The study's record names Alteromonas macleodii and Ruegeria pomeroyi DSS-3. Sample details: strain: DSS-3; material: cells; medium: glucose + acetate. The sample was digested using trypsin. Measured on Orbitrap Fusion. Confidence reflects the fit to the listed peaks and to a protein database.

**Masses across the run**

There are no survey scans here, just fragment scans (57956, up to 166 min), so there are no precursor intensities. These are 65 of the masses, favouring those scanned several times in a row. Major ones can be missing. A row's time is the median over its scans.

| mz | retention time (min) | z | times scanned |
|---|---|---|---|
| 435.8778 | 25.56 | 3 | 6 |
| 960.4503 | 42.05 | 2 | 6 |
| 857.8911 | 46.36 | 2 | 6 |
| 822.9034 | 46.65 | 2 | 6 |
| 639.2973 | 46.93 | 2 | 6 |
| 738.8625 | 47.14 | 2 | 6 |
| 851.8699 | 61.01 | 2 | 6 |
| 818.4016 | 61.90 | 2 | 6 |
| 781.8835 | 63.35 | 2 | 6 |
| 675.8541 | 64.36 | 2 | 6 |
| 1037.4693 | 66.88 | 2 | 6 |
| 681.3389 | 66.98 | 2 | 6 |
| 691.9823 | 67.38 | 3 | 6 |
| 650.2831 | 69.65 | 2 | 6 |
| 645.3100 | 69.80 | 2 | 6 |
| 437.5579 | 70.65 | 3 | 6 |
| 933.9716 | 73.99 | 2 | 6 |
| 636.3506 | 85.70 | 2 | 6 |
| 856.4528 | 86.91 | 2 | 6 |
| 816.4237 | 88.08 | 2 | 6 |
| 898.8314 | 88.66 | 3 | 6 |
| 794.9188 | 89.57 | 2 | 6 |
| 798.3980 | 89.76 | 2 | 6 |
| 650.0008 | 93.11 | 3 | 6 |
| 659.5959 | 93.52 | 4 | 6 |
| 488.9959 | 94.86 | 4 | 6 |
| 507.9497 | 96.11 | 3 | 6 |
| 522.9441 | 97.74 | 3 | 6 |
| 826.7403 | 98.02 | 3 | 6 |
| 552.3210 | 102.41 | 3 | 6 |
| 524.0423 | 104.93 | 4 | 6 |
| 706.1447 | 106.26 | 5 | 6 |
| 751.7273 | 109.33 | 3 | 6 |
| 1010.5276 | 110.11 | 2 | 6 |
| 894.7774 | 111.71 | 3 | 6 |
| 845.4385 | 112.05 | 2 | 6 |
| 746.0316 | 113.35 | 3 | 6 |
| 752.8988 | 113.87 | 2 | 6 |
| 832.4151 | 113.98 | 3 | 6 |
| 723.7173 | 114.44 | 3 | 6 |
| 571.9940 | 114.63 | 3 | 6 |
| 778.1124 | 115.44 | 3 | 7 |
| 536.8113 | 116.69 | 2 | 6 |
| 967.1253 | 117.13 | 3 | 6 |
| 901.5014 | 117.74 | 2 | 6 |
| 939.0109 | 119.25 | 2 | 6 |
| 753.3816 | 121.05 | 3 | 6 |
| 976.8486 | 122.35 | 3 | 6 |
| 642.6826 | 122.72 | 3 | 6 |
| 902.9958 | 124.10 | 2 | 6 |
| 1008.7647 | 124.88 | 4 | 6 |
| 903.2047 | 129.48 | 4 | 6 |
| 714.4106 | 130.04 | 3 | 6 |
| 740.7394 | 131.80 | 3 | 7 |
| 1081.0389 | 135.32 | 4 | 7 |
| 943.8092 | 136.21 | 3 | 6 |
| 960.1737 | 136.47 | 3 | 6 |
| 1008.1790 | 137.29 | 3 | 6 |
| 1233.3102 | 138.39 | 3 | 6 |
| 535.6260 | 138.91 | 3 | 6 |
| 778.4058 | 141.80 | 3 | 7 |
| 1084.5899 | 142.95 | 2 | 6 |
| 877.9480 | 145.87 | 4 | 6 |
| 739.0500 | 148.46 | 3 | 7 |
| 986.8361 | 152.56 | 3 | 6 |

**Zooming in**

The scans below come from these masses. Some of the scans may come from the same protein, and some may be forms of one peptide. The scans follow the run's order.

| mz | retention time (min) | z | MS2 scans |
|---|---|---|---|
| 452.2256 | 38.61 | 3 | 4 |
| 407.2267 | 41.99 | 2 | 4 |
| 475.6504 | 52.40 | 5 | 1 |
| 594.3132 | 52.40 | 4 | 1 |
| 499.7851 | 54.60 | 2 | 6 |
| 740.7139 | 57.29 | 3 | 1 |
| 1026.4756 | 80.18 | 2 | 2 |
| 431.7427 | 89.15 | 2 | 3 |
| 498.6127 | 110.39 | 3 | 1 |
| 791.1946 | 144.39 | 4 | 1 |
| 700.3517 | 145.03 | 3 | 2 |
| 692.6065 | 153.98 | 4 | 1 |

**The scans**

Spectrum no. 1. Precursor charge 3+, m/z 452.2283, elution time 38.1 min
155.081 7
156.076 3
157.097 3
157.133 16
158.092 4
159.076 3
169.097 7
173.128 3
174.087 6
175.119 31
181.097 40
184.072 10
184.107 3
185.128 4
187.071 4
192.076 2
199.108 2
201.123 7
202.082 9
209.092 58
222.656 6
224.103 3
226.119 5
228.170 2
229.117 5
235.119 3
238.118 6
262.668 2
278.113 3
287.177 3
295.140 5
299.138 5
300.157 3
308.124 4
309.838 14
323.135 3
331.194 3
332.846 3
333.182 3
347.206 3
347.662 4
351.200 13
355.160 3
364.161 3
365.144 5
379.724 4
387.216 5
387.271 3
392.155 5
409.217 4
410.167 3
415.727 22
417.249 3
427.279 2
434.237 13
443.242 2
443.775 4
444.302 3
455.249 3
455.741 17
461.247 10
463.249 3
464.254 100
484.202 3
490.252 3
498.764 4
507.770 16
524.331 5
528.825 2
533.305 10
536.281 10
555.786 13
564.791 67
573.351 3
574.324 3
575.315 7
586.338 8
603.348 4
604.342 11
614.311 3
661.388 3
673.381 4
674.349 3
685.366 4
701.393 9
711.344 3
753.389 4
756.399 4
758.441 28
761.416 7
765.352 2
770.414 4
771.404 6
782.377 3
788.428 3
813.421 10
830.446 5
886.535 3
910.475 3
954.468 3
Peak annotations: {"int(PG)": 155.081, "y1-17": 158.092, "y1": 175.119, "int(GGS-18)": 184.072, "a2": 199.108, "int(GGS)": 202.082, "b2-18": 209.092, "y3^2": 222.656, "int(PGA)": 226.119, "y4^2": 287.177, "b4-18": 323.135, "int(PGAE)": 355.160, "y6^2": 387.216, "y12^3": 409.217, "b5-18": 410.167, "y7^2": 415.727, "y3-17": 427.279, "y3": 444.302, "y8-18^2": 455.249, "y8-17^2": 455.741, "y8^2": 464.254, "int(PGAEE)": 484.202, "y9-18^2": 498.764, "y9^2": 507.770, "y10^2": 536.281, "y11-18^2": 555.786, "y11^2": 564.791, "y4": 573.351, "y5-17": 685.366, "y6-17": 756.399, "y7-17": 813.421, "y7": 830.446, "y8-17": 910.475}
Peptide: EPGGSPGAEEIRR
Confidence: 99%
Runners-up: none
Likely interfering peptide: ALDAVKPHHIVR/3 at m/z 452.60, with b2 185.128, b3 300.157, y3 387.271, y4 524.331, y5 661.388, y6 758.441, y7 886.535

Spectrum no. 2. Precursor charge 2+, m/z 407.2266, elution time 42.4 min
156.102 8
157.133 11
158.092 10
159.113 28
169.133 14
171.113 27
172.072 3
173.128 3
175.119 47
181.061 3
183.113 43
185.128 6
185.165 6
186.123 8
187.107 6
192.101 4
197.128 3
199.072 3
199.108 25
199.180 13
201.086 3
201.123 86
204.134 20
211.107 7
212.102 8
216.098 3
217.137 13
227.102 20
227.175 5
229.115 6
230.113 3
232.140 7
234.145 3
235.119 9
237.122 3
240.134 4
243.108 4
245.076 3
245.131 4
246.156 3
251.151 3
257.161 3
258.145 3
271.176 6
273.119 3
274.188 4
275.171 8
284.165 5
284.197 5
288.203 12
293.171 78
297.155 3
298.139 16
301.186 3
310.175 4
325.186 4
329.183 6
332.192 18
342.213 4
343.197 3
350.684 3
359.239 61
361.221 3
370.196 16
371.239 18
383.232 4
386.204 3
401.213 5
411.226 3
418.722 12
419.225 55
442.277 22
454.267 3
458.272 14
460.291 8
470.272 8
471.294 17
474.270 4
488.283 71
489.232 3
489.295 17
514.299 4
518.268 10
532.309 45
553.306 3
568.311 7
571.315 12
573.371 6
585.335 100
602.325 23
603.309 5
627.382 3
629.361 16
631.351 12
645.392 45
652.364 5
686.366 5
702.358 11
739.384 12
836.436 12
Peak annotations: {"y1-17": 158.092, "y1": 175.119, "a2": 201.123, "b2-18": 211.107, "b2": 229.115, "y2-17": 271.176, "y5-18^2": 284.165, "y2": 288.203, "y5^2": 293.171, "int(PEA)": 298.139, "y3-17": 342.213, "y3": 359.239, "int(PEAI)": 411.226, "y4-18": 470.272, "y4": 488.283, "y5-17": 568.311, "y5": 585.335}
Peptide: EVPEAIR
Confidence: 80%
Runners-up: another sequence or form - 20%

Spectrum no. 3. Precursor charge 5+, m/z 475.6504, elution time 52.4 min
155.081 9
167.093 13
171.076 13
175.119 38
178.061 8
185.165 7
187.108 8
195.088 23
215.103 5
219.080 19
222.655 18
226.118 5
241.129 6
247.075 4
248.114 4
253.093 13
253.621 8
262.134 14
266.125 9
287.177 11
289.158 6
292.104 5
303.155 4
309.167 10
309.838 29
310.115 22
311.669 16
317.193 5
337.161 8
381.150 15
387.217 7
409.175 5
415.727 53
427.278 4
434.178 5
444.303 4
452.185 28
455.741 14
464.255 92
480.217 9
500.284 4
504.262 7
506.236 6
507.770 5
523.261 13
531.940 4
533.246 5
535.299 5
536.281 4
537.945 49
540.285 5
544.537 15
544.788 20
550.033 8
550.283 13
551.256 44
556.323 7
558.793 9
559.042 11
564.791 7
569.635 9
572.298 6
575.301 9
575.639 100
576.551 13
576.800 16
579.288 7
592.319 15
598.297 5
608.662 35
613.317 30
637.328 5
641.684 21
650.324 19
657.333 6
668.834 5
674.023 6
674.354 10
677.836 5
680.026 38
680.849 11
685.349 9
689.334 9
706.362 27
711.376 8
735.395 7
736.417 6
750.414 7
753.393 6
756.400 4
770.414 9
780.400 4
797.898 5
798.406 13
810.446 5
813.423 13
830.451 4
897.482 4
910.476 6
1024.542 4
Relative to scan 1, this peptide measures about 1019.55 Da heavier. Shared peaks include that scan's y4^2, y6^2, y7, y7^2, y8^2, y9^2, y10^2 and y11^2.
Peak annotations: {"int(PG)": 155.081, "int(GH-28)": 167.093, "y1": 175.119, "int(DV-28)": 187.108, "int(GH)": 195.088, "int(DV)": 215.103, "y3^2": 222.655, "int(PGA)": 226.118, "int(HD)": 253.093, "int(AGH)": 266.125, "y4^2": 287.177, "a4": 309.167, "y8^3": 309.838, "int(GHD)": 310.115, "b4": 337.161, "int(AGHD)": 381.150, "y6^2": 387.217, "y7^2": 415.727, "y3-17": 427.278, "b5-18": 434.178, "y3": 444.303, "b5": 452.185, "y8-17^2": 455.741, "y8^2": 464.255, "int(LTRE)": 500.284, "y14^3": 504.262, "y9^2": 507.770, "a6": 523.261, "b6-18": 533.246, "y10^2": 536.281, "y15^3": 537.945, "b6": 551.256, "y4-17": 556.323, "y11^2": 564.791, "b11^2": 575.301, "y16^3": 575.639, "y17^3": 608.662, "y12^2": 613.317, "y18^3": 641.684, "b7": 650.324, "y13-18^2": 668.834, "y13^2": 677.836, "y19^3": 680.026, "b14^2": 680.849, "y6-17": 756.400, "y15-17^2": 797.898, "y7-17": 813.423, "y7": 830.451, "y8-17": 910.476}
Peptide: AAGHDVVLTREPGGSPGAEEIRR
Confidence: 99%
Runners-up: none

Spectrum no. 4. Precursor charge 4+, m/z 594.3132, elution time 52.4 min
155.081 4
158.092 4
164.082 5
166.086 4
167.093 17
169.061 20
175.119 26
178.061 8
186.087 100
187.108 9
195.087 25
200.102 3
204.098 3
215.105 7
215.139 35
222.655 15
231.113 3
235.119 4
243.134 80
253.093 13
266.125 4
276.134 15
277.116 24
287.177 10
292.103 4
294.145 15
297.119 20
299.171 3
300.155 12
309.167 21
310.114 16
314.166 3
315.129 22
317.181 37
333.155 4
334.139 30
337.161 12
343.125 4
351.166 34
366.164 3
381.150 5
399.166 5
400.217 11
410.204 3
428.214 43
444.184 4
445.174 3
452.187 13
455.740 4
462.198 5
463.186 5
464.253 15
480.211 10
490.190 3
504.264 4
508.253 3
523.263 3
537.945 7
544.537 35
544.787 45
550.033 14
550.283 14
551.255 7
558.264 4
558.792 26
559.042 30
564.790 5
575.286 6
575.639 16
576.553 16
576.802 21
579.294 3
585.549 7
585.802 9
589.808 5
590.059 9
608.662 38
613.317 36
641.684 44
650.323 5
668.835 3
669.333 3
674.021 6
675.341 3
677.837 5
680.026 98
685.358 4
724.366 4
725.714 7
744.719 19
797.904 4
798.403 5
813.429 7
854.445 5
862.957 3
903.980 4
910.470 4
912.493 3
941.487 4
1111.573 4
The same neutral mass as scan 3, at another charge and at about the same time. The peaks in common include scan 3's y12^2, y13^2, y14^3, y15^3, y16^3, y17^3, y18^3 and y19^3.
Peak annotations: {"y1-17": 158.092, "y1": 175.119, "b3": 200.102, "y3^2": 222.655, "int(AGH)": 266.125, "b6^2": 276.134, "y4^2": 287.177, "a4": 309.167, "int(GHD)": 310.114, "b4": 337.161, "int(AGHD)": 381.150, "b5": 452.187, "y8-17^2": 455.740, "y8^2": 464.253, "y14^3": 504.264, "a6": 523.263, "y15^3": 537.945, "y20^4": 544.537, "y20^4 M+1": 544.787, "b6": 551.255, "y21^4": 558.792, "y21^4 M+1": 559.042, "y11^2": 564.790, "y16^3": 575.639, "y22^4": 576.553, "y22^4 M+1": 576.802, "p-18^4": 589.808, "p-17^4": 590.059, "y17^3": 608.662, "y12^2": 613.317, "y18^3": 641.684, "b7": 650.323, "y13-18^2": 668.835, "y13-18^2 M+1": 669.333, "y13^2": 677.837, "y19^3": 680.026, "y5-17": 685.358, "b15^2": 724.366, "y20^3": 725.714, "y21^3": 744.719, "y15-17^2": 797.904, "y15-17^2 M+1": 798.403, "y16-17^2": 854.445, "y16^2": 862.957, "y17-17^2": 903.980, "y8-17": 910.470, "y17^2": 912.493}
Peptide: AAGHDVVLTREPGGSPGAEEIRR
Confidence: 99%
Runners-up: none

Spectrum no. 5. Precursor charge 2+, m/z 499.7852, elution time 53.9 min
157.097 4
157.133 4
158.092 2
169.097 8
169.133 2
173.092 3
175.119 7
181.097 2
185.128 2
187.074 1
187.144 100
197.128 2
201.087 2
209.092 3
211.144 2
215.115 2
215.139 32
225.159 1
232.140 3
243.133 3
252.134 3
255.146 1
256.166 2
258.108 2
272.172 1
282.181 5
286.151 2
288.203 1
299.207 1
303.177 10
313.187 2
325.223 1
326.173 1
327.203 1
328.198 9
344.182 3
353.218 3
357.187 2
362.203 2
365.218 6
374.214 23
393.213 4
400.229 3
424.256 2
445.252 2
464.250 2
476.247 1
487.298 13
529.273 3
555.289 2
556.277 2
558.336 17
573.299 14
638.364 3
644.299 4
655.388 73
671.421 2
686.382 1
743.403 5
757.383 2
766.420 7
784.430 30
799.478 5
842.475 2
Peak annotations: {"int(AL-28)": 157.133, "y1-17": 158.092, "int(PA)": 169.097, "y1": 175.119, "int(AL)": 185.128, "a2": 187.144, "b2-18": 197.128, "y2-17": 215.115, "b2": 215.139, "y2": 232.140, "int(IE)": 243.133, "int(PAL)": 282.181, "y3-17": 286.151, "y3": 303.177, "b3-18": 326.173, "int(ALAA)": 327.203, "y7^2": 328.198, "b3": 344.182, "int(PALA)": 353.218, "y4-17": 357.187, "y4": 374.214, "int(PALAA)": 424.256, "y5": 487.298, "y6": 558.336, "y7-17": 638.364, "y7": 655.388, "y8-18": 766.420, "y8": 784.430}
Peptide: TIEPALAAGR
Confidence: 99%
Runners-up: none
Likely interfering peptide: GVVGLPNGTGK/2 at m/z 499.79, with b2 157.097, b3 256.166, b4 313.187, y4 362.203, y5 476.247, y6 573.299, y7 686.382, y8 743.403, y9 842.475

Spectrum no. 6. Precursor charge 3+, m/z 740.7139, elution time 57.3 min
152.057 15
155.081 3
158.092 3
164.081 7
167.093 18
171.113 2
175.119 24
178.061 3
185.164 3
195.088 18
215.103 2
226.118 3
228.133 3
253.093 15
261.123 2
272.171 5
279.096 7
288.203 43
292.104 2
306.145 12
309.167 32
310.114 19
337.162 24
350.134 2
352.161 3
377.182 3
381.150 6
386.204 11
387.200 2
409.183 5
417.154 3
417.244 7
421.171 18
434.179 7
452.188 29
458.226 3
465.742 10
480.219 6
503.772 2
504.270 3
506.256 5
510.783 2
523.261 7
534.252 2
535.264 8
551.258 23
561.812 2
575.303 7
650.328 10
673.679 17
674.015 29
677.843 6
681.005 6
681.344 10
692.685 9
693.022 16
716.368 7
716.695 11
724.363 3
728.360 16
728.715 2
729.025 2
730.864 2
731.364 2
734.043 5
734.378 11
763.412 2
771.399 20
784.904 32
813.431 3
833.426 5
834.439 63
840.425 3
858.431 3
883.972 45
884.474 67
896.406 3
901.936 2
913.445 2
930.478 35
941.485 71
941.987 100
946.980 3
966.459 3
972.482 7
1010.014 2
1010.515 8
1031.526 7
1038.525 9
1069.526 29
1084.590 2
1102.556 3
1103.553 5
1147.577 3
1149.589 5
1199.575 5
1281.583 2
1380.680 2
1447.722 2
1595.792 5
Peak annotations: {"int(PG)": 155.081, "y1-17": 158.092, "int(GH-28)": 167.093, "y1": 175.119, "int(GH)": 195.088, "int(DV)": 215.103, "int(PGA)": 226.118, "int(HD)": 253.093, "y2": 288.203, "y5^2": 309.167, "int(GHD)": 310.114, "b4": 337.162, "int(HDV)": 352.161, "int(AGHD)": 381.150, "y7^2": 386.204, "int(TRE)": 387.200, "int(GHDV)": 409.183, "y3": 417.244, "b5-18": 434.179, "b5": 452.188, "y9^2": 458.226, "b10^2": 510.783, "a6": 523.261, "y11^2": 535.264, "b6": 551.258, "b11^2": 575.303, "b7": 650.328, "y19^3": 673.679, "y19^3 M+1": 674.015, "y13^2": 677.843, "y20^3": 692.685, "y20^3 M+1": 693.022, "y21^3": 716.368, "b15^2": 724.363, "y14^2": 728.360, "p-18^3": 734.043, "p-18^3 M+1": 734.378, "b8": 763.412, "y7": 771.399, "y15^2": 784.904, "y16^2": 834.439, "y8-18": 840.425, "y8": 858.431, "y17^2": 883.972, "y17^2 M+1": 884.474, "y18^2": 941.485, "y18^2 M+1": 941.987, "y10": 972.482, "y19^2": 1010.014, "y19^2 M+1": 1010.515, "y20^2": 1038.525, "y11": 1069.526, "b15": 1447.722}
Peptide: AAGHDVVLTREPGGSPGAEEIR as its M+2 isotope
Confidence: 99%
Runners-up: none

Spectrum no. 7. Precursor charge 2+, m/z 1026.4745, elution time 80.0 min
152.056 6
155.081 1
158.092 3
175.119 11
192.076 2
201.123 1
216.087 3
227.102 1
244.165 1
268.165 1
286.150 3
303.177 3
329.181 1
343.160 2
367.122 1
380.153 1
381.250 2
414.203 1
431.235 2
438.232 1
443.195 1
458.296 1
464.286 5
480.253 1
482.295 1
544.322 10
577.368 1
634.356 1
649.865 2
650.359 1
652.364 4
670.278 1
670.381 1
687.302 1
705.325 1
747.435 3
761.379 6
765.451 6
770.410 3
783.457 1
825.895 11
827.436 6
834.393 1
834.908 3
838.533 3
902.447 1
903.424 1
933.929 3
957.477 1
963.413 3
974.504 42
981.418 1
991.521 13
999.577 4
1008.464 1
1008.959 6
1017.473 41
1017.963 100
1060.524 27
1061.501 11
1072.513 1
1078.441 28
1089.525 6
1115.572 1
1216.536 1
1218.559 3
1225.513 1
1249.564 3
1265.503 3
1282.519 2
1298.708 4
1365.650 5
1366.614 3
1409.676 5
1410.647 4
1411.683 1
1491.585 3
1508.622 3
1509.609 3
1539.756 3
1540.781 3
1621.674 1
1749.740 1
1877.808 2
Peak annotations: {"int(GP)": 155.081, "a2": 158.092, "y1": 175.119, "int(PE)": 227.102, "y2-17": 286.150, "y2": 303.177, "y3-17": 414.203, "y3": 431.235, "y4": 544.322, "b6-17": 670.278, "b6": 687.302, "y12^2": 761.379, "y6": 770.410, "y13^2": 825.895, "y7": 827.436, "y15^2": 933.929, "y8-17": 957.477, "b8": 963.413, "y8": 974.504, "p-18^2": 1017.473, "p-17^2": 1017.963, "y9-17": 1072.513, "b9": 1078.441, "y9": 1089.525, "y10": 1218.559, "b10": 1225.513, "b11-17": 1265.503, "b11": 1282.519, "y11": 1365.650, "b13-17": 1491.585, "b13": 1508.622, "b15": 1749.740, "b16": 1877.808}
Peptide: QGSEERFEDFGPELQQR
Confidence: 99%
Runners-up: none

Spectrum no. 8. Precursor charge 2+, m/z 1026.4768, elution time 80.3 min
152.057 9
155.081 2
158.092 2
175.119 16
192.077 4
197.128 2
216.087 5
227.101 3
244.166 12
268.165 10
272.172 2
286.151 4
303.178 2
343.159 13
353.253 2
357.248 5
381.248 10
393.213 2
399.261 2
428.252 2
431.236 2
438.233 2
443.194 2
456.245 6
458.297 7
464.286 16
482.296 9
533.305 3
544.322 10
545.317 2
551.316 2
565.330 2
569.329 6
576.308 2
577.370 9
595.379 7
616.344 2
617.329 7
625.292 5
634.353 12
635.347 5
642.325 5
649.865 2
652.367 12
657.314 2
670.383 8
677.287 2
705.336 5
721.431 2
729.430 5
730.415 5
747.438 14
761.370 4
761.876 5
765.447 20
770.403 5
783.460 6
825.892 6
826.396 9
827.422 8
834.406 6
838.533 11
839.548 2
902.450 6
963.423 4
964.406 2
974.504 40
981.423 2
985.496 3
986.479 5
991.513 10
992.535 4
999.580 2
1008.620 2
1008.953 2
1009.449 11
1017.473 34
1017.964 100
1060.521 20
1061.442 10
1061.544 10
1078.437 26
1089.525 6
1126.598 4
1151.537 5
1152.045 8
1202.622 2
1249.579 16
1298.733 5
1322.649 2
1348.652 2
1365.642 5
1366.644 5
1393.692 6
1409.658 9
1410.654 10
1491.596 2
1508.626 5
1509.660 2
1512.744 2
Same precursor as scan 7 and at about the same time. Shared peaks include scan 7's y4, y6, y7, y8, y9, y11, y12^2 and y13^2.
Peak annotations: {"a2": 158.092, "y1": 175.119, "y2-17": 286.151, "y2": 303.178, "y3": 431.236, "y4": 544.322, "y12^2": 761.370, "y12^2 M+1": 761.876, "y6": 770.403, "y13^2": 825.892, "y13^2 M+1": 826.396, "y7": 827.422, "b8": 963.423, "y8": 974.504, "p-18^2": 1017.473, "p-17^2": 1017.964, "b9": 1078.437, "y9": 1089.525, "y11": 1365.642, "y11 M+1": 1366.644, "b13-17": 1491.596, "b13": 1508.626}
Peptide: QGSEERFEDFGPELQQR
Confidence: 99%
Runners-up: none

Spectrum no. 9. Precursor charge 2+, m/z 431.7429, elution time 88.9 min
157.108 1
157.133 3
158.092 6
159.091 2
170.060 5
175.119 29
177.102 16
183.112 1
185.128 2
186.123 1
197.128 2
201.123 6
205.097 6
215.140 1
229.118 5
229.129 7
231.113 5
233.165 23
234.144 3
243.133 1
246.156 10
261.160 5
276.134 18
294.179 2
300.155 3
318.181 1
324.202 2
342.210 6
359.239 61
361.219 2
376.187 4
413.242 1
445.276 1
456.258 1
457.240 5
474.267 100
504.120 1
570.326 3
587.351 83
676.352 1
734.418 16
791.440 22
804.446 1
Peak annotations: {"y1-18": 157.108, "int(LA-28)": 157.133, "y1-17": 158.092, "y1": 175.119, "int(GF-28)": 177.102, "int(LA)": 185.128, "int(LD-28)": 201.123, "int(GF)": 205.097, "int(LD)": 229.118, "y2-17": 229.129, "int(FL-28)": 233.165, "y2": 246.156, "int(FL)": 261.160, "b3": 276.134, "y5^2": 294.179, "int(DLA)": 300.155, "int(GFL)": 318.181, "y3-17": 342.210, "y3": 359.239, "int(FLD)": 376.187, "int(LDLA)": 413.242, "y4-18": 456.258, "y4-17": 457.240, "y4": 474.267, "y5-17": 570.326, "y5": 587.351, "y6": 734.418, "y7": 791.440}
Peptide: AGFLDLAR
Confidence: 99%
Runners-up: none

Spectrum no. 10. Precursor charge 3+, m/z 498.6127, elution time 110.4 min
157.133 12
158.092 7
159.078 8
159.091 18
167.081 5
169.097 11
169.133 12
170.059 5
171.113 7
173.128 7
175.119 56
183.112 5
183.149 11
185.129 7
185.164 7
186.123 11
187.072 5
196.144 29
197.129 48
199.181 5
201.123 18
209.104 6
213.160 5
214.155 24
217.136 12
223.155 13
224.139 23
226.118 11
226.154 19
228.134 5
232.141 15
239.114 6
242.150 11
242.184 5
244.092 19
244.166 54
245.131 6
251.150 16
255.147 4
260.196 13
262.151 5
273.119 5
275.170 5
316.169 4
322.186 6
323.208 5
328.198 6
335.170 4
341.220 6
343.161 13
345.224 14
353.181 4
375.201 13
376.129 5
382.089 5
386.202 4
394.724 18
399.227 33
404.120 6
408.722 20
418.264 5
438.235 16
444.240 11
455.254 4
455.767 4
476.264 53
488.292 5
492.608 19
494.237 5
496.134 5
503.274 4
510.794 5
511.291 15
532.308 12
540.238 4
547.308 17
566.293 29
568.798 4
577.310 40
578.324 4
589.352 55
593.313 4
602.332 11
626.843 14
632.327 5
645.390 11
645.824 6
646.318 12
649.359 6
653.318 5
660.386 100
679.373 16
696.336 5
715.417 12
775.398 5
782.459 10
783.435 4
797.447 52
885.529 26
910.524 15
Peak annotations: {"int(AL-28)": 157.133, "y1-17": 158.092, "int(IG)": 171.113, "y1": 175.119, "int(AL)": 185.129, "int(LV-28)": 185.164, "int(HA)": 209.104, "int(LV)": 213.160, "a2": 214.155, "int(LM-28)": 217.136, "int(LH-28)": 223.155, "b2-18": 224.139, "y2": 232.141, "b2": 242.150, "int(DQ)": 244.092, "int(LM)": 245.131, "int(LH)": 251.150, "int(ALM)": 316.169, "y6-17^2": 322.186, "b3-18": 323.208, "y3-17": 328.198, "b3": 341.220, "int(VDQ)": 343.161, "y3": 345.224, "y7^2": 399.227, "b7-18^2": 408.722, "b4-18": 438.235, "b8-18^2": 444.240, "y8^2": 455.767, "y4": 476.264, "p-18^3": 492.608, "int(DQLH)": 494.237, "y9-17^2": 511.291, "b5-18": 566.293, "y10-17^2": 568.798, "y10^2": 577.310, "y5": 589.352, "y11^2": 626.843, "y6": 660.386, "b6-18": 679.373, "y7": 797.447, "y8": 910.524}
Peptide: QLVDQLHALMIGR
Confidence: 99%
Runners-up: none

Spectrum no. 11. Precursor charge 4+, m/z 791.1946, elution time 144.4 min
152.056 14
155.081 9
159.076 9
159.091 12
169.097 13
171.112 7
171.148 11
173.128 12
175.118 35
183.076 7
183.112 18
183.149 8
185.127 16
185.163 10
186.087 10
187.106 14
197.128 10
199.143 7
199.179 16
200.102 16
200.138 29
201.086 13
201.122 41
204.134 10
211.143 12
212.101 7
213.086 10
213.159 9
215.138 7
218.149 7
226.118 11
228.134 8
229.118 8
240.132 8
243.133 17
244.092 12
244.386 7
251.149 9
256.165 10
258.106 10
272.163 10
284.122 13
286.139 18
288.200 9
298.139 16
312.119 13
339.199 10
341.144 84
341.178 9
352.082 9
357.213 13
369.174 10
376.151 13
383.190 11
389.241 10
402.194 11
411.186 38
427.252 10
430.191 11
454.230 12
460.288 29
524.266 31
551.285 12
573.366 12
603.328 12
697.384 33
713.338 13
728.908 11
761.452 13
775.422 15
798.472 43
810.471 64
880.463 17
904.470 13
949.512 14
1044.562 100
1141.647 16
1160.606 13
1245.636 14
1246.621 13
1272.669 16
Peak annotations: no ion series assigned
Peptide: no reliable match

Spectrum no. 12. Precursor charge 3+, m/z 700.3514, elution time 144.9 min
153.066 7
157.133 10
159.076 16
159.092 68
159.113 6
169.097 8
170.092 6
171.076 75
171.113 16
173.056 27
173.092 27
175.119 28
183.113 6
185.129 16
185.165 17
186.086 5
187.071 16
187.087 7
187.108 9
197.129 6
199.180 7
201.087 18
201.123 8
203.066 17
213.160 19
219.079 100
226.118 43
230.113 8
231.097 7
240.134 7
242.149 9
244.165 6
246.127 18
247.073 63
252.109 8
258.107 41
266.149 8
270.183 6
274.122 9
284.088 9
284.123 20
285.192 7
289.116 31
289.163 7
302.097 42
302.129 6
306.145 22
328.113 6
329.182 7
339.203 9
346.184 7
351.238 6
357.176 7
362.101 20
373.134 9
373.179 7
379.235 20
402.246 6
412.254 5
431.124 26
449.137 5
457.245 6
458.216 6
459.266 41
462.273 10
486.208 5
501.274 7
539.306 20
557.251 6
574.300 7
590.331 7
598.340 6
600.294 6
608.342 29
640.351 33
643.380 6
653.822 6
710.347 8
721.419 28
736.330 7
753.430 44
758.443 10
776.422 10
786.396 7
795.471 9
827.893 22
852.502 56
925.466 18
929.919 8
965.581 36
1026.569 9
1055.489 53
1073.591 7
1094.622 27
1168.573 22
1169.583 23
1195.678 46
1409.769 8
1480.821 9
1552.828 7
Peak annotations: {"y1": 175.119, "a2": 219.079, "int(VAA)": 242.149, "b2": 247.073, "int(AAD)": 258.107, "y2": 289.163, "int(SVAA)": 329.182, "int(VAAD)": 357.176, "b3": 362.101, "y3": 402.246, "b4-18": 431.124, "b4": 449.137, "y4": 539.306, "y10^2": 598.340, "y5": 640.351, "y6": 753.430, "y14^2": 776.422, "y7": 852.502, "y8": 965.581, "y9": 1094.622, "y10": 1195.678, "y12": 1409.769, "y13": 1480.821}
Peptide: DMDSVAADVTEIVLTHLNR
Confidence: 99%
Runners-up: none
Likely interfering peptide: DGEAASFGGHIGYNFDLGNR/3 at m/z 699.65, with b2 173.056, b3 302.097, y3 346.184, b4 373.134, y4 459.266, y9 1055.489, y10 1168.573

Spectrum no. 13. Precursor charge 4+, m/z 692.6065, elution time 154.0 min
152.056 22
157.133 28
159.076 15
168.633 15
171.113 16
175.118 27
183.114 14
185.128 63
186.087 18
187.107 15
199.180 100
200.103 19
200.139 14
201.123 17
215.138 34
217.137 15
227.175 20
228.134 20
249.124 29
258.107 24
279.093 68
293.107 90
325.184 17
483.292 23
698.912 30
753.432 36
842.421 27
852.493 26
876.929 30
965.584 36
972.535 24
Relative to scan 12, this peptide measures about 668.36 Da heavier. Recurring here: that scan's y1, y6, y7 and y8.
Peak annotations: {"y1": 175.118, "a2": 199.180, "b2": 227.175, "int(AAD)": 258.107, "y8^2": 483.292, "y6": 753.432, "y7": 852.493, "y8": 965.584}
Peptide: IIDGNRDMDSVAADVTEIVLTHLNR
Confidence: 60%
Runners-up: another sequence or form - 40%

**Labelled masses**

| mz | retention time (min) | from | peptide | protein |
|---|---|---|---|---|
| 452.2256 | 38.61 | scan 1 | EPGGSPGAEEIRR | tmk |
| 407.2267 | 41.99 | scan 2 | EVPEAIR (uncertain) | rpsE, if the peptide is right |
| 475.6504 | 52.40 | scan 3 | AAGHDVVLTREPGGSPGAEEIRR | tmk |
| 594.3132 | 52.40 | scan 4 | AAGHDVVLTREPGGSPGAEEIRR | tmk |
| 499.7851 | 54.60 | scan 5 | TIEPALAAGR | tmk |
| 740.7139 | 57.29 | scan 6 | AAGHDVVLTREPGGSPGAEEIR as its M+2 isotope | tmk |
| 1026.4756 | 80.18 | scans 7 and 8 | QGSEERFEDFGPELQQR | tmk |
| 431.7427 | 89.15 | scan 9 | AGFLDLAR | tmk |
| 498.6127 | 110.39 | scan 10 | QLVDQLHALMIGR | tmk |
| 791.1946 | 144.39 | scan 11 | not assigned | - |
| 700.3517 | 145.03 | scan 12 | DMDSVAADVTEIVLTHLNR | tmk |
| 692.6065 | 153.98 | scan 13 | IIDGNRDMDSVAADVTEIVLTHLNR (uncertain) | tmk, if the peptide is right |

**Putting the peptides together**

- Scans 1, 3, 4, 5, 6, 7, 8, 9, 10 and 12: 8 peptides of Thymidylate kinase (tmk, Q5LPV9). These scans cover residues 31-53, 83-92, 116-128, 151-167, 170-177 and 191-209 of its 211 residues. Scan 13 may belong here too.